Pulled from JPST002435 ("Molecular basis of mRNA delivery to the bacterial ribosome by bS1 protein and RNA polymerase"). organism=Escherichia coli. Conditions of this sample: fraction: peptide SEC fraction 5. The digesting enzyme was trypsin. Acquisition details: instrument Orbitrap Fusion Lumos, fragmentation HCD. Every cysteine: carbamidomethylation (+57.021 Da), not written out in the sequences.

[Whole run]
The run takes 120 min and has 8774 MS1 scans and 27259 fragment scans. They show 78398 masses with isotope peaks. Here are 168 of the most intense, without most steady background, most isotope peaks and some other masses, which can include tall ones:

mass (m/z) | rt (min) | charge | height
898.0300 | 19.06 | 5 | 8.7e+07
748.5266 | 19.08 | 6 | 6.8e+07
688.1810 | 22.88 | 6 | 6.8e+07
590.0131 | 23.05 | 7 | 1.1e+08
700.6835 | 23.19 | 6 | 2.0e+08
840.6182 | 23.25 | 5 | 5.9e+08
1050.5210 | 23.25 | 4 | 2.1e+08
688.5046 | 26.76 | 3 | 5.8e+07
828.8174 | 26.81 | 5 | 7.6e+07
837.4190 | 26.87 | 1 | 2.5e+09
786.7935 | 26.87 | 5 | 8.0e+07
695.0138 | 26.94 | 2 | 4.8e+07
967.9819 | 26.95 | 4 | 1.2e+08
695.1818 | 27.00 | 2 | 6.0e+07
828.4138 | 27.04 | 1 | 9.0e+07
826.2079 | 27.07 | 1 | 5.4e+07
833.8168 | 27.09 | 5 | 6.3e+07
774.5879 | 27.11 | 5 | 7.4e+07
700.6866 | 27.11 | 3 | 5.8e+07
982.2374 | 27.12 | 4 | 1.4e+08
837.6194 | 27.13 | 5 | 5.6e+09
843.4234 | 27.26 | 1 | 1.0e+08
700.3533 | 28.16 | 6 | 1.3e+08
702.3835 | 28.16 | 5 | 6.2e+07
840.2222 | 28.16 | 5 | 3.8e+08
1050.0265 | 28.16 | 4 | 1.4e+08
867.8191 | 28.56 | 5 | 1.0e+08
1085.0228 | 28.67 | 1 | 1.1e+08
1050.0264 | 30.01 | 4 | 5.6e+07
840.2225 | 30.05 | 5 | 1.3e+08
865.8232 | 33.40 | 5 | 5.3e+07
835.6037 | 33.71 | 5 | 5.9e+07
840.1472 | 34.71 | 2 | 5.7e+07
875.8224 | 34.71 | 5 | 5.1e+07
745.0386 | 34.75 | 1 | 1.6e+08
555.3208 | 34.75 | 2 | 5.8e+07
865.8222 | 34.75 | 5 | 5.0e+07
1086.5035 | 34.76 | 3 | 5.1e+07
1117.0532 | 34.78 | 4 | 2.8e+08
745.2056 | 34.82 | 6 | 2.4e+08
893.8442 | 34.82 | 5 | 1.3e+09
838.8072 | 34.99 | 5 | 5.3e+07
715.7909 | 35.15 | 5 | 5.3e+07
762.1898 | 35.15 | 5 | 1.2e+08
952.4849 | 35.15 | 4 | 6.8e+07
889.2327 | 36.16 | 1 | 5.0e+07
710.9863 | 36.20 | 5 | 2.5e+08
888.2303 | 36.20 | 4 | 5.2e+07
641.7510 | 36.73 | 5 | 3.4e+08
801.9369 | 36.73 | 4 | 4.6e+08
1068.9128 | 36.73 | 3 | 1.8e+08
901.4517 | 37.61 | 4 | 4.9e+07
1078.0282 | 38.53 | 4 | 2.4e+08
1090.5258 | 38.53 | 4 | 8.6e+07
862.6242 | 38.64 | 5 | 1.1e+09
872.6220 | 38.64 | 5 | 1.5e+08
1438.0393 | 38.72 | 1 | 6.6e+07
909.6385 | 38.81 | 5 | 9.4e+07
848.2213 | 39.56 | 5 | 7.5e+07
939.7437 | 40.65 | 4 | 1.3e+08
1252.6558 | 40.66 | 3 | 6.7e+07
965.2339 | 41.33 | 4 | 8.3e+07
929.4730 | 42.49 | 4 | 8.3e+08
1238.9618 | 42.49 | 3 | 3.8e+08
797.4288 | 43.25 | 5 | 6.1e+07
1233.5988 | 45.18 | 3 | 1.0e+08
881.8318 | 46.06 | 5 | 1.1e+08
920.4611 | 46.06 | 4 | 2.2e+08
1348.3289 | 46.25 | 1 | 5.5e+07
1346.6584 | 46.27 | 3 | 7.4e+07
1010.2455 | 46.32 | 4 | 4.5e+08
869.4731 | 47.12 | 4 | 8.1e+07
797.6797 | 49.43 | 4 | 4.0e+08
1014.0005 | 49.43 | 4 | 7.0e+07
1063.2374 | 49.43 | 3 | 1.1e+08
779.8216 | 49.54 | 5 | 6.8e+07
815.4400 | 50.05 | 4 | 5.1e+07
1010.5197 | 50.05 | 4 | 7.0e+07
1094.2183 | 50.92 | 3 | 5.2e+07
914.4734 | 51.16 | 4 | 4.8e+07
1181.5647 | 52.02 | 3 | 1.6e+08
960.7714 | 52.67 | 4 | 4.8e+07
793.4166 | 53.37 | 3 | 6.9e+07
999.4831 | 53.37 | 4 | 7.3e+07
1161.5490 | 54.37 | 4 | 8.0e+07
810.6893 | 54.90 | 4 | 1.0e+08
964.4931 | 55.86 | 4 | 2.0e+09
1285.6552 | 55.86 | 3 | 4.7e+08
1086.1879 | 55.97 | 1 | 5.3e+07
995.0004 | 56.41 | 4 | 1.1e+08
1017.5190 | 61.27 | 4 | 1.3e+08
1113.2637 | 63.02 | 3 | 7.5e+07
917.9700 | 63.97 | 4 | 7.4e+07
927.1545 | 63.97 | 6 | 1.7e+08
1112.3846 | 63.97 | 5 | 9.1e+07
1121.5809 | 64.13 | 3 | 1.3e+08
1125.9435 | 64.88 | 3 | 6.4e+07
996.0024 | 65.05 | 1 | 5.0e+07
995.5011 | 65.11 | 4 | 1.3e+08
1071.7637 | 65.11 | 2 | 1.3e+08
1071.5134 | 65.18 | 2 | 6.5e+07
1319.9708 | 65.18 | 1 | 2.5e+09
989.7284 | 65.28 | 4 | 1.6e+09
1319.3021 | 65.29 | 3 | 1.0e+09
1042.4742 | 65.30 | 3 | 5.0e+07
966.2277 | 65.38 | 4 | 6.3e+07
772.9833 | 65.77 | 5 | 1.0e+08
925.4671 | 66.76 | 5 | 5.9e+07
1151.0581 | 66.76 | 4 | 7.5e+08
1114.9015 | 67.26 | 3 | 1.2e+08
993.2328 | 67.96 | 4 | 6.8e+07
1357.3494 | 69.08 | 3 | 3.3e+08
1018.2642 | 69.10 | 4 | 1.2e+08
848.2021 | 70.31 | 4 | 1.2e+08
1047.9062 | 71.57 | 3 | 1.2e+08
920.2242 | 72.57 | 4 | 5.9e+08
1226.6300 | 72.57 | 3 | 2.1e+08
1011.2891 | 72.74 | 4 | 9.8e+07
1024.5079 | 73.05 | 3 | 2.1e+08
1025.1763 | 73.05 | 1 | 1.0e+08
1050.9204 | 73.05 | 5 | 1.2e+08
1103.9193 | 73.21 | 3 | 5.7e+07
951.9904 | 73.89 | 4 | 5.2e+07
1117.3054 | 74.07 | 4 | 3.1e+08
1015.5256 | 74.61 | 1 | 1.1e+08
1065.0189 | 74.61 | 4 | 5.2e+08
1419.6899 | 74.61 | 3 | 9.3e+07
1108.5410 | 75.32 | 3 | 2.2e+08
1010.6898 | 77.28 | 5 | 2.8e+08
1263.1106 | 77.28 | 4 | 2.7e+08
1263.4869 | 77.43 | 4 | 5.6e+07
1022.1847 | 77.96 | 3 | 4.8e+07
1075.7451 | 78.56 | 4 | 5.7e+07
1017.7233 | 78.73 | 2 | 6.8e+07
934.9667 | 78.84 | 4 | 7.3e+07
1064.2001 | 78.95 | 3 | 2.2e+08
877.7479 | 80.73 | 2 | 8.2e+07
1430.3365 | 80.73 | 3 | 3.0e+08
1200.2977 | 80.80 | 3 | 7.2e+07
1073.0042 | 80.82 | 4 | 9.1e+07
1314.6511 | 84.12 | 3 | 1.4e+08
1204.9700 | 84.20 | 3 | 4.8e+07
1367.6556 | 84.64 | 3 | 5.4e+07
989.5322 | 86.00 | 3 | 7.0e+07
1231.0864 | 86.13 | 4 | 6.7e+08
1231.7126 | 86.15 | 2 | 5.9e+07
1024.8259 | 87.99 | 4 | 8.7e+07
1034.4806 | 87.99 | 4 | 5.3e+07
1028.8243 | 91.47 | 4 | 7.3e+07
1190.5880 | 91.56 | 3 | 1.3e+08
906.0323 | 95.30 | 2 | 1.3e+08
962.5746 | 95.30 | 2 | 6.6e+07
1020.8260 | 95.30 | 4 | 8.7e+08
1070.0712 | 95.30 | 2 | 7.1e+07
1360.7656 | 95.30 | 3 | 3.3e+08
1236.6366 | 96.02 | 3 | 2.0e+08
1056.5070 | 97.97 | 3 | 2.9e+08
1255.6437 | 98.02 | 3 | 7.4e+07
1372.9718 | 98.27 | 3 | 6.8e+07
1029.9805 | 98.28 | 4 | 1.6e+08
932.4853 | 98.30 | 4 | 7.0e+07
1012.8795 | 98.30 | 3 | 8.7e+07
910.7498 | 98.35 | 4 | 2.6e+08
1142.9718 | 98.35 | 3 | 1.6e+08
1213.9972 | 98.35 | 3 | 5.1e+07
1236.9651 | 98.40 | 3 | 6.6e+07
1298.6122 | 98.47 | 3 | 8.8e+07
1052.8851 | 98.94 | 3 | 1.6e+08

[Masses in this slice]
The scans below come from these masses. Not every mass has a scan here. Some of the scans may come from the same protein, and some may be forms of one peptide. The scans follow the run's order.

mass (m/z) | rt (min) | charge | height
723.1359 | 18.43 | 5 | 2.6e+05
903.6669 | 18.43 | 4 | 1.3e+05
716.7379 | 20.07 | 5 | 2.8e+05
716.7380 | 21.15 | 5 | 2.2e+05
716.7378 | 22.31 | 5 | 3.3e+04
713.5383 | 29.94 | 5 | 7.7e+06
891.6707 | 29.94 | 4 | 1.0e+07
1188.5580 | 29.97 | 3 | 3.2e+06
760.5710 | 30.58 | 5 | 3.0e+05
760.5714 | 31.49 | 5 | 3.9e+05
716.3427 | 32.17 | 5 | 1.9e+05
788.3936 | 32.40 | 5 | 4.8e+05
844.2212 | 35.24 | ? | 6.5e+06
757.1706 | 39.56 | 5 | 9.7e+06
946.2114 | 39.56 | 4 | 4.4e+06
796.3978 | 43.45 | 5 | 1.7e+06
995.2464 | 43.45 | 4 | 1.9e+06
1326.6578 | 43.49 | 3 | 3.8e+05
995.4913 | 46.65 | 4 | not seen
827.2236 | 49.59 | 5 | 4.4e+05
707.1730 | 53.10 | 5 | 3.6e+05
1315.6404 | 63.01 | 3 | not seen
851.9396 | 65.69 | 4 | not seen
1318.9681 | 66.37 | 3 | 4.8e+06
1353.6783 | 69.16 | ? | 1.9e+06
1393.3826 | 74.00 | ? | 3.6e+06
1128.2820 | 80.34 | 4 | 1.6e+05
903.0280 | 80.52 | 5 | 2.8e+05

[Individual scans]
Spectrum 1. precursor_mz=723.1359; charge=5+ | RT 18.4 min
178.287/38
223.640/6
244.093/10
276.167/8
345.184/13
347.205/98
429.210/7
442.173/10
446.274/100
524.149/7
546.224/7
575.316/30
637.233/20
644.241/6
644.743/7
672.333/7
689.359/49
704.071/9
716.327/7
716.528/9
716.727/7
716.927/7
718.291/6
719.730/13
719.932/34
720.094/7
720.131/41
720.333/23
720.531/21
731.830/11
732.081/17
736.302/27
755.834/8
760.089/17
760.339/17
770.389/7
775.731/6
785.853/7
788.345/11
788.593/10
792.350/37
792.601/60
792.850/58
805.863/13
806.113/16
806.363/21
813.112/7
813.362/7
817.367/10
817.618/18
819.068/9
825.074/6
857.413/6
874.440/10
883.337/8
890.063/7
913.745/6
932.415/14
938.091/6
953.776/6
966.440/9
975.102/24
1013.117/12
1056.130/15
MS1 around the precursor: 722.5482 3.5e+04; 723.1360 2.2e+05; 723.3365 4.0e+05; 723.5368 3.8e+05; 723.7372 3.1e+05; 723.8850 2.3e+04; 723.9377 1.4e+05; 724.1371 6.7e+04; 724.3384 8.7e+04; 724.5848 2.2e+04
Ion assignments: 276.167 y2 +TR, 347.205 y3 +A, 446.274 y4 +V, 223.640 y4++, 575.316 y5 +E, 689.359 y6 +N, 345.184 y6++, 874.440 y8 +GQ, 775.731 y22+++, 524.149 b4, 637.233 b5 +L, 736.302 b6 +V, 932.415 b25+++, 975.102 b26+++ +Q, 1013.117 b27+++ +N, 1056.130 b28+++ +E, 672.333 y6-NH3, 857.413 y8-NH3, 429.210 y8-NH3++, 718.291 b6-H2O, 719.730 p-NH3^5, 244.093 int(NE), 719.932 p-NH3^5 iso1, 720.131 p-NH3^5 iso2, 720.333 p-NH3^5 iso3
ID: SEM[Oxidation]CLVMEQM[Dioxidation]GLVVEAHHHEVATAGQNEVATR
Assignment confidence: 25%
Lower-ranked matches: SEM[Oxidation]CLVM[Dioxidation]EQMGLVVEAHHHEVATAGQNEVATR - 10%

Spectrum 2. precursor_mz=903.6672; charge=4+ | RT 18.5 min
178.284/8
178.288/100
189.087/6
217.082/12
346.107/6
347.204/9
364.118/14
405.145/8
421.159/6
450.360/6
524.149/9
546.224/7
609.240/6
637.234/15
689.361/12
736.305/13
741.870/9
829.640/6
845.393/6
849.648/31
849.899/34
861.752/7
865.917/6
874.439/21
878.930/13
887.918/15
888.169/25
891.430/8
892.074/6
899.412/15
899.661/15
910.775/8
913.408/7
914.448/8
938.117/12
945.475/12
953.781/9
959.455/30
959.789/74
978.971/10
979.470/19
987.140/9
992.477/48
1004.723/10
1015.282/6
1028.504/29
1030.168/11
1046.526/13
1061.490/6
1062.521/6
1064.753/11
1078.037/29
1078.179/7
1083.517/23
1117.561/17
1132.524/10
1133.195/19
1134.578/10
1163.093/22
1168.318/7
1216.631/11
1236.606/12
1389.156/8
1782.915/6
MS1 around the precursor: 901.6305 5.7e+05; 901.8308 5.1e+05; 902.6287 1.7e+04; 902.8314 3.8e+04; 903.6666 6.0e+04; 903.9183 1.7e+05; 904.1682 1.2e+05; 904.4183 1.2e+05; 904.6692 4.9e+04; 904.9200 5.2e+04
Ion assignments: 347.204 y3 +ATR, 689.361 y6 +NEV, 874.439 y8 +GQ, 945.475 y9 +A, 1046.526 y10 +T, 1117.561 y11 +A, 1216.631 y12 +V, 741.870 y14++ +HE, 878.930 y16++ +HH, 914.448 y17++ +A, 978.971 y18++ +E, 1028.504 y19++ +V, 1078.037 y20++ +V, 1134.578 y21++ +L, 1163.093 y22++ +G, 959.455 y26+++, 992.477 y27+++ +V, 1030.168 y28+++ +L, 1083.517 y29+++ +C, 1132.524 y30+++ +M[Oxidation], 849.648 y30++++, 217.082 b2 +SE, 364.118 b3 +M[Oxidation], 524.149 b4 +C, 637.234 b5 +L, 736.305 b6 +V, 913.408 b24+++, 346.107 b3-H2O, 189.087 a2, 609.240 a5, 899.412 p-NH3++++, 421.159 int(M[Oxidation]CL), 849.899 y30++++ iso1, 899.661 p-NH3++++ iso1, 959.789 y26+++ iso1, 979.470 y18++ iso1
ID: SEM[Oxidation]CLVMEQM[Dioxidation]GLVVEAHHHEVATAGQNEVATR
Assignment confidence: 55%
Lower-ranked matches: SEM[Oxidation]CLVM[Dioxidation]EQMGLVVEAHHHEVATAGQNEVATR - 35%

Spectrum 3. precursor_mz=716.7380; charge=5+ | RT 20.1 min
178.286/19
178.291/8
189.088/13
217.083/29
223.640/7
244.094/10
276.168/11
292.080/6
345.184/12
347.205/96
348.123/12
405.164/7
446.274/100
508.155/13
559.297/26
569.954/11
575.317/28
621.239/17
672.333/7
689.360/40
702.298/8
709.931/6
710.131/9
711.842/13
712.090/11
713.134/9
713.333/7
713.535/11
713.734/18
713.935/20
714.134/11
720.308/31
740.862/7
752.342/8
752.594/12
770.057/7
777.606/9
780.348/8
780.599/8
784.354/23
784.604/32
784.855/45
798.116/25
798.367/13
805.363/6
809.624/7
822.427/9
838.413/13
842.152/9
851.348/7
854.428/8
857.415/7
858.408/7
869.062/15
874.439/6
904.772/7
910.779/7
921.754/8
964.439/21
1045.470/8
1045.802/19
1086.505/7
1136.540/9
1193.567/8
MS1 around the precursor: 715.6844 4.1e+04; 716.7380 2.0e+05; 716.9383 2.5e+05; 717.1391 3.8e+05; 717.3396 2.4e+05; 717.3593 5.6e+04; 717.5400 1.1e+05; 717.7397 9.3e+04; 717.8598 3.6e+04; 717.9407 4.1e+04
Ion assignments: 276.168 y2 +TR, 347.205 y3 +A, 446.274 y4 +V, 223.640 y4++, 575.317 y5 +E, 689.360 y6 +N, 345.184 y6++, 874.439 y8 +GQ, 217.083 b2 +SE, 348.123 b3 +M, 508.155 b4 +C, 621.239 b5 +L, 720.308 b6 +V, 851.348 b7 +M, 921.754 b25+++, 964.439 b26+++ +Q, 1045.470 b28+++ +NE, 672.333 y6-NH3, 857.415 y8-NH3, 702.298 b6-H2O, 189.088 a2, 713.134 p-H2O^5, 713.333 p-NH3^5, 244.094 int(NE), 292.080 int(MC), 405.164 int(MCL), 713.535 p-NH3^5 iso1, 713.734 p-NH3^5 iso2, 713.935 p-NH3^5 iso3, 1045.802 b28+++ iso1
ID: SEMCLVMEQM[Oxidation]GLVVEAHHHEVATAGQNEVATR
Assignment confidence: 85%
Lower-ranked matches: SEMCLVM[Oxidation]EQMGLVVEAHHHEVATAGQNEVATR - 5%

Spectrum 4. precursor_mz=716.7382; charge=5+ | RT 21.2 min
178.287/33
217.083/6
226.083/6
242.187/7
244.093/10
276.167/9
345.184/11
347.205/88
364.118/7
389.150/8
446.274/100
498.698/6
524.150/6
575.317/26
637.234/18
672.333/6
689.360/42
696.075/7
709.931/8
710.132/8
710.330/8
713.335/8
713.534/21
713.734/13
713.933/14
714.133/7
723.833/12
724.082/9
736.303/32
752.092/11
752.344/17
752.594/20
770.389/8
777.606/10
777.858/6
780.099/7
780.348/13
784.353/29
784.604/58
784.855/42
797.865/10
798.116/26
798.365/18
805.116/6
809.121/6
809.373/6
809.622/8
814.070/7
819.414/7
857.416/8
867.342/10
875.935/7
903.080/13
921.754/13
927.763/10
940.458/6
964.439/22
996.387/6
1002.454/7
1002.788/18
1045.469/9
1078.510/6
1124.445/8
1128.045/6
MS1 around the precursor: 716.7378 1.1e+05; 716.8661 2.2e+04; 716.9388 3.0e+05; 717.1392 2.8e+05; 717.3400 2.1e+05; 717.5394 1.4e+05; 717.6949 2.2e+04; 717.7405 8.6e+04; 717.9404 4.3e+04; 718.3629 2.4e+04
The same precursor as scan 3. A modification may sit on another residue here, which would move the fragments between the two sites. Shared peaks include scan 3's b26+++, b28+++, y2, y3, y4, y5, y6 and y6++.
Ion assignments: 276.167 y2 +TR, 347.205 y3 +A, 446.274 y4 +V, 575.317 y5 +E, 689.360 y6 +N, 345.184 y6++, 819.414 y23+++, 217.083 b2 +SE, 364.118 b3 +M[Oxidation], 524.150 b4 +C, 637.234 b5 +L, 736.303 b6 +V, 867.342 b7 +M, 996.387 b8 +E, 1124.445 b9 +Q, 921.754 b25+++, 964.439 b26+++ +Q, 1002.454 b27+++ +N, 1045.469 b28+++ +E, 672.333 y6-NH3, 857.416 y8-NH3, 713.335 p-NH3^5, 226.083 int(NE-H2O), 244.093 int(NE), 389.150 int(MEQ), 713.534 p-NH3^5 iso1, 713.734 p-NH3^5 iso2, 713.933 p-NH3^5 iso3, 1002.788 b27+++ iso1
ID: SEM[Oxidation]CLVMEQMGLVVEAHHHEVATAGQNEVATR
Assignment confidence: 90%

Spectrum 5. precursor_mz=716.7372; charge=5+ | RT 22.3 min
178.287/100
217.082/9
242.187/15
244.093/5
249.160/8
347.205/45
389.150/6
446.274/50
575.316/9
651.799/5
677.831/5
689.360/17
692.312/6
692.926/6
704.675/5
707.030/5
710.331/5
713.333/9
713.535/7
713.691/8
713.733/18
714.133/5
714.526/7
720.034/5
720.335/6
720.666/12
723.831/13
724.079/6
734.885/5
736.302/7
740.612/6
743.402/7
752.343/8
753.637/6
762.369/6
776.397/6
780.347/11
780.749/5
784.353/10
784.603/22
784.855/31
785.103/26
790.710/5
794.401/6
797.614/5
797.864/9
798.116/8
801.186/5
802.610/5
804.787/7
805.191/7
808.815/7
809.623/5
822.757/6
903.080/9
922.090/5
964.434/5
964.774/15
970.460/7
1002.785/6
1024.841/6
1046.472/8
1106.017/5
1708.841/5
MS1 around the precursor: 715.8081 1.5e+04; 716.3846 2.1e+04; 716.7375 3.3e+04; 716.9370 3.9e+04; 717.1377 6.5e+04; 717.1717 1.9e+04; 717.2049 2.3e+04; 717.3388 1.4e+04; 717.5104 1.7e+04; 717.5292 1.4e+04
The same precursor as scan 3, but 2 min later. A modification may sit on another residue here, which would move the fragments between the two sites. Shared peaks include scan 3's b2, b26+++, y3, y4, y5 and y6.
Ion assignments: 347.205 y3 +ATR, 446.274 y4 +V, 575.316 y5 +E, 689.360 y6 +N, 217.082 b2 +SE, 736.302 b6, 964.434 b26+++, 970.460 y18-NH3++, 713.333 p-NH3^5, 389.150 int(MEQ), 713.535 p-NH3^5 iso1, 713.733 p-NH3^5 iso2, 964.774 b26+++ iso1
ID: SEM[Oxidation]CLVMEQMGLVVEAHHHEVATAGQNEVATR
Assignment confidence: 50%

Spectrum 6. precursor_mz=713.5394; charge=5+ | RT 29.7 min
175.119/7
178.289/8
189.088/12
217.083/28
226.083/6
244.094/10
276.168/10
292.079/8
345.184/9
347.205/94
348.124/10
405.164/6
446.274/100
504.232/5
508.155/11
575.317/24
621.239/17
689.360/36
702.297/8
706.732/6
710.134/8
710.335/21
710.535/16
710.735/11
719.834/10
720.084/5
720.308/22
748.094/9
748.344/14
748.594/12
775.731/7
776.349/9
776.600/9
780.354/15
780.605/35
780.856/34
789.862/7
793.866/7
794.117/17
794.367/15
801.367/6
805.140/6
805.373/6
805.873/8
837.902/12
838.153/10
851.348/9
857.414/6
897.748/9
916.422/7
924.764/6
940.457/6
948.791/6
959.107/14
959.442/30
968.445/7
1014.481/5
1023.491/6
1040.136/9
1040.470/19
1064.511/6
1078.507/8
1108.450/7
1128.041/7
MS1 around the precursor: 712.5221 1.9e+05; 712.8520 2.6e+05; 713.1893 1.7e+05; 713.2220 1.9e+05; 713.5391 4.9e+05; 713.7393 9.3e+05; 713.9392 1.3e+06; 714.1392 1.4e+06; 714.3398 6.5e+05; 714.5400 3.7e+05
Compared with scan 3, the neutral mass is about 15.99 Da lighter. Recurring here: scan 3's b6, b7, y2, y3, y4, y5, y6 and y6++. Moved by the same mass, divided by the ion's charge: that scan's b25+++ to 916.422, b26+++ to 959.107, b28+++ to 1040.136.
Ion assignments: 175.119 y1 +R, 276.168 y2 +T, 347.205 y3 +A, 446.274 y4 +V, 575.317 y5 +E, 689.360 y6 +N, 345.184 y6++, 775.731 y22+++, 948.791 y26+++, 217.083 b2 +SE, 348.124 b3 +M, 508.155 b4 +C, 621.239 b5 +L, 720.308 b6 +V, 851.348 b7 +M, 1108.450 b9 +EQ, 916.422 b25+++, 959.107 b26+++ +Q, 1040.136 b28+++ +NE, 857.414 y8-NH3, 702.297 b6-H2O, 189.088 a2, 710.134 p-NH3^5, 226.083 int(NE-H2O), 244.094 int(NE), 292.079 int(MC), 405.164 int(MCL), 504.232 int(MCLV), 710.335 p-NH3^5 iso1, 710.535 p-NH3^5 iso2, 710.735 p-NH3^5 iso3, 959.442 b26+++ iso1, 1040.470 b28+++ iso1
ID: SEMCLVMEQMGLVVEAHHHEVATAGQNEVATR
Assignment confidence: 90%

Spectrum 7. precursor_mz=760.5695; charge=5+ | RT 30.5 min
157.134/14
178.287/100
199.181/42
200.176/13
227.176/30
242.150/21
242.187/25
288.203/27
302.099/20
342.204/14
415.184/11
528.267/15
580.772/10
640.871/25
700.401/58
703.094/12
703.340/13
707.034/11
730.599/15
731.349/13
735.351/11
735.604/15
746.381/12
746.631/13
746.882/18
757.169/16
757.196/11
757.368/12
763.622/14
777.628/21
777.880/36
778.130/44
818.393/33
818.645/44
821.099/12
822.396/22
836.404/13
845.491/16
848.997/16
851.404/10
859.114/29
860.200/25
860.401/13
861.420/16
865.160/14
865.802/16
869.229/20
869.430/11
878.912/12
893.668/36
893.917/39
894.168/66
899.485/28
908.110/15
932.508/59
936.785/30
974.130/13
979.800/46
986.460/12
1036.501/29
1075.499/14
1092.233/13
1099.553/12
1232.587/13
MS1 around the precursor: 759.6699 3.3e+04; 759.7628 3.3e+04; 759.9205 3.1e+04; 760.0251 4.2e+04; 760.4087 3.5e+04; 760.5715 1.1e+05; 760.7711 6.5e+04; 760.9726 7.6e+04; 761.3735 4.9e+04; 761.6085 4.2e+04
Ion assignments: 288.203 y2 +LR, 1099.553 y9, 1232.587 y21++, 936.785 y25+++, 979.800 y26+++ +E, 1036.501 y28+++ +GI, 227.176 b2 +LL, 342.204 b3 +D, 528.267 b5 +DA, 199.181 a2
ID: LLDDAYGIESGTVTTIHSAM[Oxidation]HDQQVIDAYHPDLR selected as M+1
Assignment confidence: 80%

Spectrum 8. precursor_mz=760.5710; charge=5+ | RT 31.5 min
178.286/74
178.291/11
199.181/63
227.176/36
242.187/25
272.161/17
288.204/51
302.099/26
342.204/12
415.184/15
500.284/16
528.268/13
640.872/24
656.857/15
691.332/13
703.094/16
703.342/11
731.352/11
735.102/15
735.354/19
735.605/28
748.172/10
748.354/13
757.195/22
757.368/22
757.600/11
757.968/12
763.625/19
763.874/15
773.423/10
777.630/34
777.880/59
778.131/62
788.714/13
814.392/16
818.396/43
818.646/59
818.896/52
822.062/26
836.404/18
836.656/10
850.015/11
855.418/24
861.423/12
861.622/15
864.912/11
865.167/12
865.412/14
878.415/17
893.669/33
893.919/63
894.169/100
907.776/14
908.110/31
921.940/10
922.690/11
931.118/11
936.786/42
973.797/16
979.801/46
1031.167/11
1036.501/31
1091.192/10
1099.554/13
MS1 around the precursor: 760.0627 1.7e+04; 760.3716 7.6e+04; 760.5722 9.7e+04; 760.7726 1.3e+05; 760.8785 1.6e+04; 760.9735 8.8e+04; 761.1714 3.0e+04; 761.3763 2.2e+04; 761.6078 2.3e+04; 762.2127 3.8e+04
Ion assignments: 288.204 y2 +LR, 500.284 y4 +PD, 1099.554 y9, 822.062 y21+++, 907.776 y24+++ +GTV, 936.786 y25+++ +S, 979.801 y26+++ +E, 1036.501 y28+++ +GI, 227.176 b2 +LL, 342.204 b3 +D, 528.268 b5 +DA, 691.332 b6 +Y, 748.354 b7 +G, 199.181 a2, 302.099 int(DDA), 415.184 int(LDDA), 908.110 y24+++ iso1
ID: LLDDAYGIESGTVTTIHSAM[Oxidation]HDQQVIDAYHPDLR selected as M+1
Assignment confidence: 85%

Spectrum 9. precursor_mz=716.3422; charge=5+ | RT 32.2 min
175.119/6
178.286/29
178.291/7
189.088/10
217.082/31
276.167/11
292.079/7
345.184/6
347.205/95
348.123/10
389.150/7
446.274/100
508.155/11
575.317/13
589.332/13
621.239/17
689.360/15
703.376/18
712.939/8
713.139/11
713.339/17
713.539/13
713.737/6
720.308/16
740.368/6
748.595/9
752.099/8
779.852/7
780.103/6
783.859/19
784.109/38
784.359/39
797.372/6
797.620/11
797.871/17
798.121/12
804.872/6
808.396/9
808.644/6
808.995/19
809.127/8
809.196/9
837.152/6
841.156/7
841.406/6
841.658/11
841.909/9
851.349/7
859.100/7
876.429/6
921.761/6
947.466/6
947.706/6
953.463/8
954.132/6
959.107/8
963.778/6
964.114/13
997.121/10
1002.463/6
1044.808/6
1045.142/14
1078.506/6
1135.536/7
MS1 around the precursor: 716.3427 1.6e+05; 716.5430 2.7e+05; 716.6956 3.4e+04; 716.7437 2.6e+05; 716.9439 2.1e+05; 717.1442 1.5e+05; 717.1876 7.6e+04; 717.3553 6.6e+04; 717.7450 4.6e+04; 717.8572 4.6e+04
Ion assignments: 175.119 y1 +R, 276.167 y2 +T, 347.205 y3 +A, 446.274 y4 +V, 575.317 y5 +E, 689.360 y6 +N, 345.184 y6++, 953.463 y26+++, 217.082 b2 +SE, 348.123 b3 +M, 508.155 b4 +C, 621.239 b5 +L, 720.308 b6 +V, 851.349 b7 +M, 963.778 b26+++, 1044.808 b28+++ +NE, 740.368 y14-NH3++, 808.396 y15-H2O++, 189.088 a2, 712.939 p-NH3^5, 292.079 int(MC), 389.150 int(MEQ), 713.139 p-NH3^5 iso1, 713.339 p-NH3^5 iso2, 713.539 p-NH3^5 iso3, 964.114 b26+++ iso1, 1045.142 b28+++ iso1
ID: SEMCLVMEQMGLVVEAHHHE[Methyl]VATAGQNEVATR
Assignment confidence: 10%
Lower-ranked matches: SEMCLVMEQMGLVVE[Methyl]AHHHEVATAGQNEVATR - 10%; SEMCLVME[Methyl]QMGLVVEAHHHEVATAGQNEVATR - 10%; SEMCLVMEQMGLVVEAHHHEVATAGQNE[Methyl]VATR - 10%

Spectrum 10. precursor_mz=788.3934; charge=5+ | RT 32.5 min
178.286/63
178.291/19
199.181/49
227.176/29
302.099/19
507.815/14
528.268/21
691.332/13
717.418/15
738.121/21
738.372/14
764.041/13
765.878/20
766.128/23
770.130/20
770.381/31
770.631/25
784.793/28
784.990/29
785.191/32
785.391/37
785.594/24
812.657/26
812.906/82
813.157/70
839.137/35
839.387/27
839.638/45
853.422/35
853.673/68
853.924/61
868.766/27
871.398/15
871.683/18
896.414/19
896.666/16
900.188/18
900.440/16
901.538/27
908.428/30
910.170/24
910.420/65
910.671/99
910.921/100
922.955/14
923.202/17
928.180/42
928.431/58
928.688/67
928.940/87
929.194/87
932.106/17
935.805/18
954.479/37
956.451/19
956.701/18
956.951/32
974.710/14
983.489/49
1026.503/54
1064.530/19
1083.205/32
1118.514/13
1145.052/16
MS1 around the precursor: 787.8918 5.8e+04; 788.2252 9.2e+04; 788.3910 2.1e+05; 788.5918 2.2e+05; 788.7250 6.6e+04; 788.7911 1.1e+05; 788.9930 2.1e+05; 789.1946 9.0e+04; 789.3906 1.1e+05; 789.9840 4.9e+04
Ion assignments: 1145.052 y19++, 868.766 y22+++ +TTI, 954.479 y25+++ +GTV, 983.489 y26+++ +S, 1026.503 y27+++ +E, 1083.205 y29+++ +GI, 227.176 b2 +LL, 528.268 b5 +DDA, 691.332 b6 +Y, 199.181 a2, 784.793 p-H2O^5, 784.990 p-NH3^5, 785.191 p-NH3^5 iso1, 785.391 p-NH3^5 iso2, 785.594 p-NH3^5 iso3
ID: LLDDAYGIESGTVTTIHSAMHDQQVIDAYHPDLRR
Assignment confidence: 60%

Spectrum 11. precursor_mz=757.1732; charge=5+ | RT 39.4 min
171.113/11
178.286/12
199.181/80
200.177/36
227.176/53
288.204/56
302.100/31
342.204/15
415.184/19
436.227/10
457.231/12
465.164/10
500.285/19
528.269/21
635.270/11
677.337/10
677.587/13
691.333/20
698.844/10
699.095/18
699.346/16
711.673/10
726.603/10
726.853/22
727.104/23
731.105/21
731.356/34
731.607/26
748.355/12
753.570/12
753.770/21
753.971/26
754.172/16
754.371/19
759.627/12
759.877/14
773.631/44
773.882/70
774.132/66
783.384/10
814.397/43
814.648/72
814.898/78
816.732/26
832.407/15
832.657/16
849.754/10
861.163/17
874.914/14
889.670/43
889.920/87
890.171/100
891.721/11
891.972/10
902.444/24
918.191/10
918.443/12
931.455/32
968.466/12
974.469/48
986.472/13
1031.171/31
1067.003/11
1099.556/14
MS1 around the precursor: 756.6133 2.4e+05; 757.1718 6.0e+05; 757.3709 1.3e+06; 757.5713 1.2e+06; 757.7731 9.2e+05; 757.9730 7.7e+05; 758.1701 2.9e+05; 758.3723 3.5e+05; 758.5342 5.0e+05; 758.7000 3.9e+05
Ion assignments: 288.204 y2 +LR, 500.285 y4 +PD, 436.227 y7++ +AYH, 986.472 y8 +D, 1099.556 y9 +I, 1067.003 y18++, 711.673 y18+++, 816.732 y21+++ +TTI, 849.754 y22+++ +V, 902.444 y24+++ +GT, 931.455 y25+++ +S, 974.469 y26+++ +E, 1031.171 y28+++ +GI, 227.176 b2 +LL, 342.204 b3 +D, 457.231 b4 +D, 528.269 b5 +A, 691.333 b6 +Y, 748.355 b7 +G, 783.384 y6-NH3, 968.466 y8-H2O, 199.181 a2, 753.570 p-H2O^5, 753.770 p-NH3^5, 302.100 int(DDA), 415.184 int(LDDA), 465.164 int(DDAY), 753.971 p-NH3^5 iso1, 754.172 p-NH3^5 iso2, 754.371 p-NH3^5 iso3
ID: LLDDAYGIESGTVTTIHSAMHDQQVIDAYHPDLR
Assignment confidence: 99%

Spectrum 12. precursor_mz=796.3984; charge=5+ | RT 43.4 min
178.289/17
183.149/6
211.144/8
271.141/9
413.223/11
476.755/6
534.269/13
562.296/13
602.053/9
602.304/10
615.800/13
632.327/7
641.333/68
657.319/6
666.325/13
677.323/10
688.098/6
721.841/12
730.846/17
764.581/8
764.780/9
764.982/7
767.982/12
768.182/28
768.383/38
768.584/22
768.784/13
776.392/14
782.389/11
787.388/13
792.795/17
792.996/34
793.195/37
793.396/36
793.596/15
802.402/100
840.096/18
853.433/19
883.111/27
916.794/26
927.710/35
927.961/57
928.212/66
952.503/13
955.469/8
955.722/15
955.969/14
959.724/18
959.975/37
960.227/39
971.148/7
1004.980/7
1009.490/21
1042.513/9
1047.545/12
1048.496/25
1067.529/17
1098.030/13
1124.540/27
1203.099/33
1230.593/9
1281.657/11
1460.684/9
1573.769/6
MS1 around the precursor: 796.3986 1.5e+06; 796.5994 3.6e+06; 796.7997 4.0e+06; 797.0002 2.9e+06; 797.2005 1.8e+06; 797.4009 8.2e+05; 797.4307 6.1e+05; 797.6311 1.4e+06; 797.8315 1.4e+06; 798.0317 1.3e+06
Ion assignments: 562.296 y5, 677.323 y6 +D, 776.392 y7 +V, 1047.545 y10 +SAI, 1281.657 y12 +PH, 641.333 y12++, 1004.980 y18++, 1048.496 y19++ +S, 1098.030 y20++ +V, 1203.099 y22++ +PL, 802.402 y22+++, 840.096 y23+++ +L, 883.111 y24+++ +E, 916.794 y25+++ +T, 971.148 y26+++ +Y, 1009.490 y27+++ +D, 1042.513 y28+++ +V, 767.982 y35^5, 271.141 b3 +AAQ, 853.433 b9, 952.503 b10 +V, 476.755 b10++, 1067.529 b11 +D, 534.269 b11++, 1230.593 b12 +Y, 615.800 b12++, 666.325 b13++ +T, 1460.684 b14 +E, 730.846 b14++, 1573.769 b15 +L, 787.388 b15++, 632.327 y12-H2O++, 657.319 b13-H2O++, 721.841 b14-H2O++, 792.795 p-H2O^5, 792.996 p-NH3^5, 183.149 int(LP-CO), 211.144 int(LP), 768.182 y35^5 iso1, 768.383 y35^5 iso2, 768.584 y35^5 iso3, 793.195 p-NH3^5 iso1, 793.396 p-NH3^5 iso2, 793.596 p-NH3^5 iso3
ID: AAQGAFHGIVDYTELPLVSVDFNHDPHSAIVDGTQTR
Assignment confidence: 90%

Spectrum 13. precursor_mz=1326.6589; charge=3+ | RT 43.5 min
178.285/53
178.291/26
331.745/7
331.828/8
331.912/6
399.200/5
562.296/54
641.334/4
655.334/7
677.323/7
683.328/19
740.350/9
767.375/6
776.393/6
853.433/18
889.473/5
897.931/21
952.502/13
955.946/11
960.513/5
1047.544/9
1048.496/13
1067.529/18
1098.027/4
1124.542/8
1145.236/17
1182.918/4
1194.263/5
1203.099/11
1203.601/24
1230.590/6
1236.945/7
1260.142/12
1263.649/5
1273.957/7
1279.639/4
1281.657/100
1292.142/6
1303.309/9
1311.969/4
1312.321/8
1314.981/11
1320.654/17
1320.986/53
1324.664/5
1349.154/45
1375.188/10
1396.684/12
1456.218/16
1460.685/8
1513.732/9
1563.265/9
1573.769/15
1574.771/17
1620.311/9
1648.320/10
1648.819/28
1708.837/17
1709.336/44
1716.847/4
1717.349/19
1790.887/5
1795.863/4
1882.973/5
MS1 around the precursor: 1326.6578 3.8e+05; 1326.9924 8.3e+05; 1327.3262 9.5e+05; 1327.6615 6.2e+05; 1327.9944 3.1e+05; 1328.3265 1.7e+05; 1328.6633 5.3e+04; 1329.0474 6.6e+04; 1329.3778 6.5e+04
Same neutral mass as scan 12, in a different charge state and at about the same time. Shared peaks include scan 12's y6, y7, y10, y12, y12++, y19++, y20++ and y22++.
Ion assignments: 562.296 y5, 677.323 y6 +D, 776.393 y7 +V, 889.473 y8 +I, 960.513 y9 +A, 1047.544 y10 +S, 1281.657 y12 +PH, 641.334 y12++, 1396.684 y13 +D, 767.375 y14++ +H, 897.931 y16++ +FN, 1048.496 y19++ +SVD, 1098.027 y20++ +V, 1203.099 y22++ +PL, 1456.218 y26++, 1513.732 y27++ +D, 1563.265 y28++ +V, 1648.320 y30++ +GI, 1716.847 y31++ +H, 399.200 b5, 683.328 b7 +FH, 740.350 b8 +G, 853.433 b9 +I, 952.502 b10 +V, 1067.529 b11 +D, 1230.590 b12 +Y, 1460.685 b14 +TE, 1573.769 b15 +L, 1882.973 b18 +PLV, 1349.154 b25++, 1708.837 b32++, 1263.649 y12-H2O, 655.334 a7, 1320.654 p-H2O+++, 1320.986 p-NH3+++, 1203.601 y22++ iso1, 1574.771 b15 iso1, 1648.819 y30++ iso1, 1709.336 b32++ iso1
ID: AAQGAFHGIVDYTELPLVSVDFNHDPHSAIVDGTQTR
Assignment confidence: 99%

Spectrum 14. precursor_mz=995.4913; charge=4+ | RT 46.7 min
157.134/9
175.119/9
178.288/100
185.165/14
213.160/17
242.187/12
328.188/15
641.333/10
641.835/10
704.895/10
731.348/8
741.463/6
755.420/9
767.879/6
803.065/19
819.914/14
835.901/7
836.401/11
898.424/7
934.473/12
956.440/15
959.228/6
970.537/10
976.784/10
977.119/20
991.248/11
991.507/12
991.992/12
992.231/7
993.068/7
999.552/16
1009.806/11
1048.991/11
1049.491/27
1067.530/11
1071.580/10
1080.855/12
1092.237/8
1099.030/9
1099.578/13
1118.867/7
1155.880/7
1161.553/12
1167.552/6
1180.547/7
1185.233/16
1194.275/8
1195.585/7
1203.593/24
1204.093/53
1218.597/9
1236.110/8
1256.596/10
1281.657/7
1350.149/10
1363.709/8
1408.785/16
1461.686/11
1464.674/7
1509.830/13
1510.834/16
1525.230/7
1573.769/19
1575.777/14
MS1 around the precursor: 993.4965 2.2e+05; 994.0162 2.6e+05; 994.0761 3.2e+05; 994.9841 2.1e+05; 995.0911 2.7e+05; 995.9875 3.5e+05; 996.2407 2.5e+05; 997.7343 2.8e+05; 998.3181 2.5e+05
Relative to scan 12, this peptide measures about 0.98 Da heavier. Shared peaks include scan 12's b11, b15, y12 and y12++. Shifted by that mass, divided by the ion's charge: scan 12's y19++ to 1048.991, y22++ to 1203.593.
Ion assignments: 175.119 y1 +R, 1281.657 y12, 641.333 y12++, 898.424 y16++, 1048.991 y19++ +SVD, 1203.593 y22++ +PLV, 1067.530 b11, 1573.769 b15, 836.401 b9-NH3, 641.835 y12++ iso1, 1049.491 y19++ iso1, 1204.093 y22++ iso1
ID: AAQGAFHGIVDYTELPLVSVDFN[Deamidated]HDPHSAIVDGTQTR
Assignment confidence: 50%

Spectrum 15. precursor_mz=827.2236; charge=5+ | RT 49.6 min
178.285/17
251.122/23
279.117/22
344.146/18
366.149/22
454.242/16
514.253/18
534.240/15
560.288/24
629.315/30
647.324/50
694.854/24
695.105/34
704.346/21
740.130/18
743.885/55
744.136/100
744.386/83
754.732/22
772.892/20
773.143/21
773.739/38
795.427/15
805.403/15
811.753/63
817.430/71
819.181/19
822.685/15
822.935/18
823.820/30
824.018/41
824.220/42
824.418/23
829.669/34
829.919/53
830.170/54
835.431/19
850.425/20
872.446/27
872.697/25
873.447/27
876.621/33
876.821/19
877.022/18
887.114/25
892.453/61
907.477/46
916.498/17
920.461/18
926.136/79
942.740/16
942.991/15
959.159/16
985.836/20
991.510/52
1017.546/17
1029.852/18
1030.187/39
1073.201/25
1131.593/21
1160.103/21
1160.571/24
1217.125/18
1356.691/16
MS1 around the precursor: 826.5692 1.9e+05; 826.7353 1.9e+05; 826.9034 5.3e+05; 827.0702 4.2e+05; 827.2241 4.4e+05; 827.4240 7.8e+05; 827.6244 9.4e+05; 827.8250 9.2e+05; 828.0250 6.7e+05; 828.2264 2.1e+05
Ion assignments: 907.477 y8, 454.242 y8++, 1017.546 y18++, 1131.593 y20++ +PM, 754.732 y20+++, 1160.103 y21++ +G, 773.739 y21+++, 1217.125 y22++ +N, 811.753 y22+++, 835.431 y23+++ +A, 873.447 y24+++ +N, 892.453 y25+++ +G, 926.136 y26+++ +T, 959.159 y27+++ +V, 991.510 y28+++ +P, 1029.852 y29+++ +D, 279.117 b2 +MF, 366.149 b3 +S, 534.240 b5 +PA, 647.324 b6 +I, 704.346 b7 +G, 817.430 b8 +I, 916.498 b9 +V, 1160.571 b11 +ED, 1356.691 b13 +PV, 795.427 y14-NH3++, 629.315 b6-H2O, 251.122 a2, 823.820 p-NH3^5, 344.146 int(VED), 824.018 p-NH3^5 iso1, 824.220 p-NH3^5 iso2, 824.418 p-NH3^5 iso3, 1030.187 y29+++ iso1
ID: MFSPAIGIVEDPVTGNANGPMGAWLVHHNVLPHDGNVLR
Assignment confidence: 99%

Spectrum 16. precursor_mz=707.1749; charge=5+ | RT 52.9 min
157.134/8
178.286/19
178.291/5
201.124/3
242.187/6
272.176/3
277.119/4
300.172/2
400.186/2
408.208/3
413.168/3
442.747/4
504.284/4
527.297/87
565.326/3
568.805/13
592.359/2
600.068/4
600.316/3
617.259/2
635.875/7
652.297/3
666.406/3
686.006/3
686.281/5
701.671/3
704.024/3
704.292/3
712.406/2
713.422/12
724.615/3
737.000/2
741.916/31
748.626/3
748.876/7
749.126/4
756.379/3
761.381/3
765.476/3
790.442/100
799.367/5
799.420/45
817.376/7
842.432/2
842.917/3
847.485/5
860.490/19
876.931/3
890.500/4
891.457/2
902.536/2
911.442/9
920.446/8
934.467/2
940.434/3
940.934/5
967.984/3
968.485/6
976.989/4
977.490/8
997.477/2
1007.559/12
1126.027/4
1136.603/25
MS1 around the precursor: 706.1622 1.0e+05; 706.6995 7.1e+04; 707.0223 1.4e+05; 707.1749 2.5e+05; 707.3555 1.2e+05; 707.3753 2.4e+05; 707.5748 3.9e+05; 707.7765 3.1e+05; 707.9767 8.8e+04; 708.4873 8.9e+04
Ion assignments: 666.406 y5, 765.476 y6 +V, 902.536 y7 +H, 592.359 y10++ +PAL, 635.875 y11++ +S, 741.916 y13++ +PD, 790.442 y14++ +P, 527.297 y14+++, 890.500 y16++ +SL, 799.420 y22+++, 842.432 y23+++ +E, 891.457 y24+++ +F, 713.422 b7, 860.490 b8 +F, 1007.559 b9 +F, 504.284 b9++, 1136.603 b10 +E, 568.805 b10++, 876.931 b16++, 920.446 b17++ +S, 976.989 b18++ +L, 911.442 b17-H2O++, 967.984 b18-H2O++, 968.485 b18-NH3++, 201.124 int(SL), 277.119 int(FE), 413.168 int(EPEG), 617.259 int(PEGEGF), 977.490 b18++ iso1
ID: KAGLETLFFEPEGEGFSLPPDSPALHVIQHIR
Assignment confidence: 90%

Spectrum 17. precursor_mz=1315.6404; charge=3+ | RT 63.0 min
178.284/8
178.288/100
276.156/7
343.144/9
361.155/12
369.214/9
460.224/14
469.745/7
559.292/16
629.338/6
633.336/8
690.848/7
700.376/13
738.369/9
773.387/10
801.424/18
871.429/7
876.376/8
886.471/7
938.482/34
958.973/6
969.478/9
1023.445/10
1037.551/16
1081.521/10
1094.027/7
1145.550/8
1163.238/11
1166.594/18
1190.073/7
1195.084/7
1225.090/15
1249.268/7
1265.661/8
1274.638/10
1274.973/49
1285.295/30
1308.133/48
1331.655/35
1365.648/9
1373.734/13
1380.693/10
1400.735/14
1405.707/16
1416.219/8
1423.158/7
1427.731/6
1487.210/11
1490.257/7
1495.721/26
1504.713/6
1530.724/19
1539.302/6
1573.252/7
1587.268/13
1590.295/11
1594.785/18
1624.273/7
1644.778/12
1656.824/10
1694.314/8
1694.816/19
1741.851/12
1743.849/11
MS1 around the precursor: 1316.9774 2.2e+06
Ion assignments: 629.338 y5, 700.376 y6 +A, 801.424 y7 +T, 938.482 y8 +H, 469.745 y8++, 1037.551 y9 +V, 1166.594 y10 +E, 1265.661 y11 +V, 633.336 y11++, 361.155 b3 +VTC, 460.224 b4 +V, 559.292 b5 +V, 773.387 b7 +VD, 738.369 y13-H2O++, 343.144 b3-H2O
ID: VTCVVVDVSEEEPDVQFSWFVNNVEVHTAQTQPR
Assignment confidence: 90%

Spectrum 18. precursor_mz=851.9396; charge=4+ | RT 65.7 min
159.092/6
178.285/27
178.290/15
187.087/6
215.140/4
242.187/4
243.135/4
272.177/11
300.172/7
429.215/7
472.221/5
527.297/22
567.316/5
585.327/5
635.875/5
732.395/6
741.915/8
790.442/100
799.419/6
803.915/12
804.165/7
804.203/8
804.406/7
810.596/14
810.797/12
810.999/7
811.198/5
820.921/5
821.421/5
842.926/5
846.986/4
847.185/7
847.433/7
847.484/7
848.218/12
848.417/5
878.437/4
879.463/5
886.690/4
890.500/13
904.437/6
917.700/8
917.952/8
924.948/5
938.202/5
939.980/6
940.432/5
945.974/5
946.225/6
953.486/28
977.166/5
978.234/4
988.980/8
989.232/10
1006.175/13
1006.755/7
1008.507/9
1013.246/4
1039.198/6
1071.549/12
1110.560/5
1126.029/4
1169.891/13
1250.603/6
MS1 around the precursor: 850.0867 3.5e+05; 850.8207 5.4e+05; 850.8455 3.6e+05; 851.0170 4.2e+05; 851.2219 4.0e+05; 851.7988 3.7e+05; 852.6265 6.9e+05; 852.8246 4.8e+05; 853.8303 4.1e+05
Ion assignments: 635.875 y11++, 741.915 y13++ +PD, 790.442 y14++ +P, 527.297 y14+++, 846.986 y15++ +L, 890.500 y16++ +S, 799.419 y22+++, 585.327 b6, 732.395 b7 +F, 879.463 b8 +F, 1008.507 b9 +E, 567.316 b6-H2O, 847.185 p-H2O++++, 847.433 p-NH3++++, 847.484 y15++ iso1
ID: AGLETLFFEPEGEGFSLPPDSPALHVIQHIR selected as M+1
Assignment confidence: 90%

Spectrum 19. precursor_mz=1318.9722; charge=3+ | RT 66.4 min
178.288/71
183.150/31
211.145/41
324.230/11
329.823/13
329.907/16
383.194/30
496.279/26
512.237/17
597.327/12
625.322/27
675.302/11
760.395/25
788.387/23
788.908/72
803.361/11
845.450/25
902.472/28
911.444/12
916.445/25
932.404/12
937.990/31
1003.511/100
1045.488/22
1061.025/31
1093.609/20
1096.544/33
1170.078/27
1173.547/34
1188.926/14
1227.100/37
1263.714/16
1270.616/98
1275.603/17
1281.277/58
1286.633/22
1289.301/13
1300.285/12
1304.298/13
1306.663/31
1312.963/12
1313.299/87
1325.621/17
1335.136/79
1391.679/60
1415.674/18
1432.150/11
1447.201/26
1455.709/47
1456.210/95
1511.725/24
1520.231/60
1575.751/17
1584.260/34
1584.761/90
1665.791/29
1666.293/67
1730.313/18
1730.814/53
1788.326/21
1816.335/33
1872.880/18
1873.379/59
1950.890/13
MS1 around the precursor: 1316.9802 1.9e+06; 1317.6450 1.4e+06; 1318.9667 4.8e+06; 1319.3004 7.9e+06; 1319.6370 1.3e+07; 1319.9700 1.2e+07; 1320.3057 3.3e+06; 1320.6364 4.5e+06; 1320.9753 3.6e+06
Ion assignments: 911.444 y8, 1306.663 y13, 760.395 y15++ +GR, 788.908 y16++ +G, 845.450 y17++ +I, 902.472 y18++ +N, 937.990 y19++ +A, 1003.511 y20++ +M, 1061.025 y21++ +D, 1096.544 y22++ +A, 1170.078 y23++ +F, 1227.100 y24++ +N, 1270.616 y25++ +S, 1335.136 y26++ +E, 1391.679 y27++ +L, 1455.709 y28++ +Q, 1520.231 y29++ +E, 1584.260 y30++ +Q, 1665.791 y31++ +Y, 1730.313 y32++ +E, 1816.335 y34++ +GD, 1872.880 y35++ +L, 1281.277 y36+++ +P, 211.145 b2 +LP, 324.230 b3 +L, 496.279 b5 +GD, 625.322 b6 +E, 788.387 b7 +Y, 916.445 b8 +Q, 1045.488 b9 +E, 1173.547 b10 +Q, 1286.633 b11 +L, 1415.674 b12 +E, 1447.201 y28-NH3++, 1511.725 y29-NH3++, 1575.751 y30-NH3++, 183.150 a2, 597.327 a6, 1312.963 p-H2O+++, 1313.299 p-NH3+++, 383.194 int(PLGD), 512.237 int(PLGDE), 675.302 int(PLGDEY), 1456.210 y28++ iso1, 1584.761 y30++ iso1, 1666.293 y31++ iso1, 1730.814 y32++ iso1, 1873.379 y35++ iso1
ID: LPLGDEYQEQLESNFADMANIGGRPGGAITAGCFLSR
Assignment confidence: 95%

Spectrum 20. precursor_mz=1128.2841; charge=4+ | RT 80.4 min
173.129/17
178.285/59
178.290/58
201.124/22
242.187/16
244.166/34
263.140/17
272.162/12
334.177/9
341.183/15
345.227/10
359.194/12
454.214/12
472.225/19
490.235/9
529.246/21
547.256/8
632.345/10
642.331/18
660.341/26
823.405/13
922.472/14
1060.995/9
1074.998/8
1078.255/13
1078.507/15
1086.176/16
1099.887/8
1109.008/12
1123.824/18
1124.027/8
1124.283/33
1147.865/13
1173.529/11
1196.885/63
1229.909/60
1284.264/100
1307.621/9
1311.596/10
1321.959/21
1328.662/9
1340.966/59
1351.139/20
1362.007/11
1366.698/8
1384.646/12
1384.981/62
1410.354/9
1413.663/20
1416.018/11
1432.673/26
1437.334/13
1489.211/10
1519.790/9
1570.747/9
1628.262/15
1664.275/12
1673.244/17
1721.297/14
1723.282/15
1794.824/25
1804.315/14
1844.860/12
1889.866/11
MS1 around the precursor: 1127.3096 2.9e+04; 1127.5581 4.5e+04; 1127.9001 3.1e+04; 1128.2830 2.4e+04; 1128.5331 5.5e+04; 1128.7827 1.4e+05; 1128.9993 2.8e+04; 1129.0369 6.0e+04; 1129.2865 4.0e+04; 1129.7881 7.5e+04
Ion assignments: 244.166 y2 +PK, 1109.008 y19++, 1173.529 y20++ +E, 1351.139 y23++ +ELL, 1432.673 y24++ +Y, 1489.211 y25++ +L, 1570.747 y26++ +Y, 1628.262 y27++ +D, 1721.297 y29++ +DA, 1147.865 y29+++, 1794.824 y30++ +F, 1196.885 y30+++, 1229.909 y31+++ +V, 1284.264 y32+++ +Y, 1321.959 y33+++ +I, 1340.966 y34+++ +G, 1384.646 y35+++ +M, 1413.663 y36+++ +S, 1437.334 y37+++ +A, 1078.255 y37++++, 201.124 b2 +SL, 272.162 b3 +A, 359.194 b4 +S, 490.235 b5 +M, 547.256 b6 +G, 660.341 b7 +I, 823.405 b8 +Y, 922.472 b9 +V, 341.183 b4-H2O, 472.225 b5-H2O, 529.246 b6-H2O, 642.331 b7-H2O, 173.129 a2, 632.345 a7, 1124.027 p-NH3++++, 263.140 int(YV), 334.177 int(GIY), 1078.507 y37++++ iso1, 1124.283 p-NH3++++ iso1
ID: SLASMGIYVFDADYLYELLEEDDRDENSSHDFGKDLIPK
Assignment confidence: 90%

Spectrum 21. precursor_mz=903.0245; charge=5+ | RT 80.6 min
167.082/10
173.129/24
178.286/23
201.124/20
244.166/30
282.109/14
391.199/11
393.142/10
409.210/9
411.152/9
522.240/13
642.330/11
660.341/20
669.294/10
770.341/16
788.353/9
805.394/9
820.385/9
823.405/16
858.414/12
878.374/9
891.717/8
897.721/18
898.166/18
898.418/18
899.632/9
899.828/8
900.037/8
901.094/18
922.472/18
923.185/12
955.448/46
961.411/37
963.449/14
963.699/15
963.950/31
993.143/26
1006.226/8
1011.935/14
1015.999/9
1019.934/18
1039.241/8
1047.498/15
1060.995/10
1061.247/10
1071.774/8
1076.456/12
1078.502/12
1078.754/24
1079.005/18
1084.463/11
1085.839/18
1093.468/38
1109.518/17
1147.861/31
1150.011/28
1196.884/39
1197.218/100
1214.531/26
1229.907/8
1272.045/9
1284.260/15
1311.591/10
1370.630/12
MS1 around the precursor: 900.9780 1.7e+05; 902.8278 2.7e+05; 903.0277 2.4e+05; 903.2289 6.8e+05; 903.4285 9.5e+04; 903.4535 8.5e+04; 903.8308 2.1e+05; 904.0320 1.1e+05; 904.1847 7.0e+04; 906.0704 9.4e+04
Ion assignments: 244.166 y2 +PK, 858.414 y22+++, 1197.218 y30+++, 201.124 b2 +SL, 660.341 b7, 823.405 b8 +Y, 922.472 b9 +V, 1370.630 b13, 642.330 b7-H2O, 805.394 b8-H2O, 173.129 a2
ID: SLASMGIYVFDADYLYELLEEDDRDEN[Deamidated]SSHDFGKDLIPK
Assignment confidence: 40%

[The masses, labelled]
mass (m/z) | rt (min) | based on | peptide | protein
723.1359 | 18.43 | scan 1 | SEM[Oxidation]CLVMEQM[Dioxidation]GLVVEAHHHEVATAGQNEVATR (only a guess) | glnA, if the peptide is right
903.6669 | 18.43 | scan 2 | SEM[Oxidation]CLVMEQM[Dioxidation]GLVVEAHHHEVATAGQNEVATR (site uncertain) | glnA
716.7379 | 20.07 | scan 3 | SEMCLVMEQM[Oxidation]GLVVEAHHHEVATAGQNEVATR (site uncertain) | glnA
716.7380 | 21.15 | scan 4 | SEM[Oxidation]CLVMEQMGLVVEAHHHEVATAGQNEVATR | glnA
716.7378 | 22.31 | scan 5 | SEM[Oxidation]CLVMEQMGLVVEAHHHEVATAGQNEVATR (uncertain) | glnA, if the peptide is right
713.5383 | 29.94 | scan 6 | SEMCLVMEQMGLVVEAHHHEVATAGQNEVATR | glnA
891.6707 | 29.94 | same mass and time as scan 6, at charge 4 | SEMCLVMEQMGLVVEAHHHEVATAGQNEVATR | glnA
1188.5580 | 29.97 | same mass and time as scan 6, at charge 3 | SEMCLVMEQMGLVVEAHHHEVATAGQNEVATR | glnA
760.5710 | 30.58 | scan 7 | LLDDAYGIESGTVTTIHSAM[Oxidation]HDQQVIDAYHPDLR selected as M+1 (uncertain) | epd, if the peptide is right
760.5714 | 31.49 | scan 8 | LLDDAYGIESGTVTTIHSAM[Oxidation]HDQQVIDAYHPDLR selected as M+1 | epd
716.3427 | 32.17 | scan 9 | SEMCLVMEQMGLVVEAHHHE[Methyl]VATAGQNEVATR (only a guess) | glnA, if the peptide is right
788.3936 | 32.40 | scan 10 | LLDDAYGIESGTVTTIHSAMHDQQVIDAYHPDLRR (uncertain) | epd, if the peptide is right
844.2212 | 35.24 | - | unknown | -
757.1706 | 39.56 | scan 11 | LLDDAYGIESGTVTTIHSAMHDQQVIDAYHPDLR | epd
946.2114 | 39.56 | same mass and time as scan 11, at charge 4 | LLDDAYGIESGTVTTIHSAMHDQQVIDAYHPDLR | epd
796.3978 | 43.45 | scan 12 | AAQGAFHGIVDYTELPLVSVDFNHDPHSAIVDGTQTR | epd
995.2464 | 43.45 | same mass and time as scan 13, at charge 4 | AAQGAFHGIVDYTELPLVSVDFNHDPHSAIVDGTQTR | epd
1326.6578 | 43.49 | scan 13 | AAQGAFHGIVDYTELPLVSVDFNHDPHSAIVDGTQTR | epd
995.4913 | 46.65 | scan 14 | AAQGAFHGIVDYTELPLVSVDFN[Deamidated]HDPHSAIVDGTQTR (uncertain) | epd, if the peptide is right
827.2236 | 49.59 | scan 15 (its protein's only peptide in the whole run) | MFSPAIGIVEDPVTGNANGPMGAWLVHHNVLPHDGNVLR | yddE (rests on one peptide)
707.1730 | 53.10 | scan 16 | KAGLETLFFEPEGEGFSLPPDSPALHVIQHIR | uvrC
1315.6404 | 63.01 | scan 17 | VTCVVVDVSEEEPDVQFSWFVNNVEVHTAQTQPR | -
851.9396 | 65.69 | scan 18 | AGLETLFFEPEGEGFSLPPDSPALHVIQHIR selected as M+1 | uvrC
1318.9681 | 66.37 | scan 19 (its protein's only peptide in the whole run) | LPLGDEYQEQLESNFADMANIGGRPGGAITAGCFLSR | pepA (rests on one peptide)
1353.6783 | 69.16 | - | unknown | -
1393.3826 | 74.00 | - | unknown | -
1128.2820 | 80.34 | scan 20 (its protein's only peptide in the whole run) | SLASMGIYVFDADYLYELLEEDDRDENSSHDFGKDLIPK | glgC (rests on one peptide)
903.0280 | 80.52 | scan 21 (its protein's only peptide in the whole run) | SLASMGIYVFDADYLYELLEEDDRDEN[Deamidated]SSHDFGKDLIPK (only a guess) | glgC, if the peptide is right (rests on one peptide)

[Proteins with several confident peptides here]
- Scans 8, 11, 12 and 13: 2 peptides of D-erythrose-4-phosphate dehydrogenase (epd, P0A9B8). These scans cover residues 166-199 and 267-303 of its 339 residues. Scans 7, 10 and 14 may belong here too.
- Scans 16 and 18: 2 peptides of UvrABC system protein C (uvrC, P0A8G2). These scans cover residues 503-534 of its 610 residues.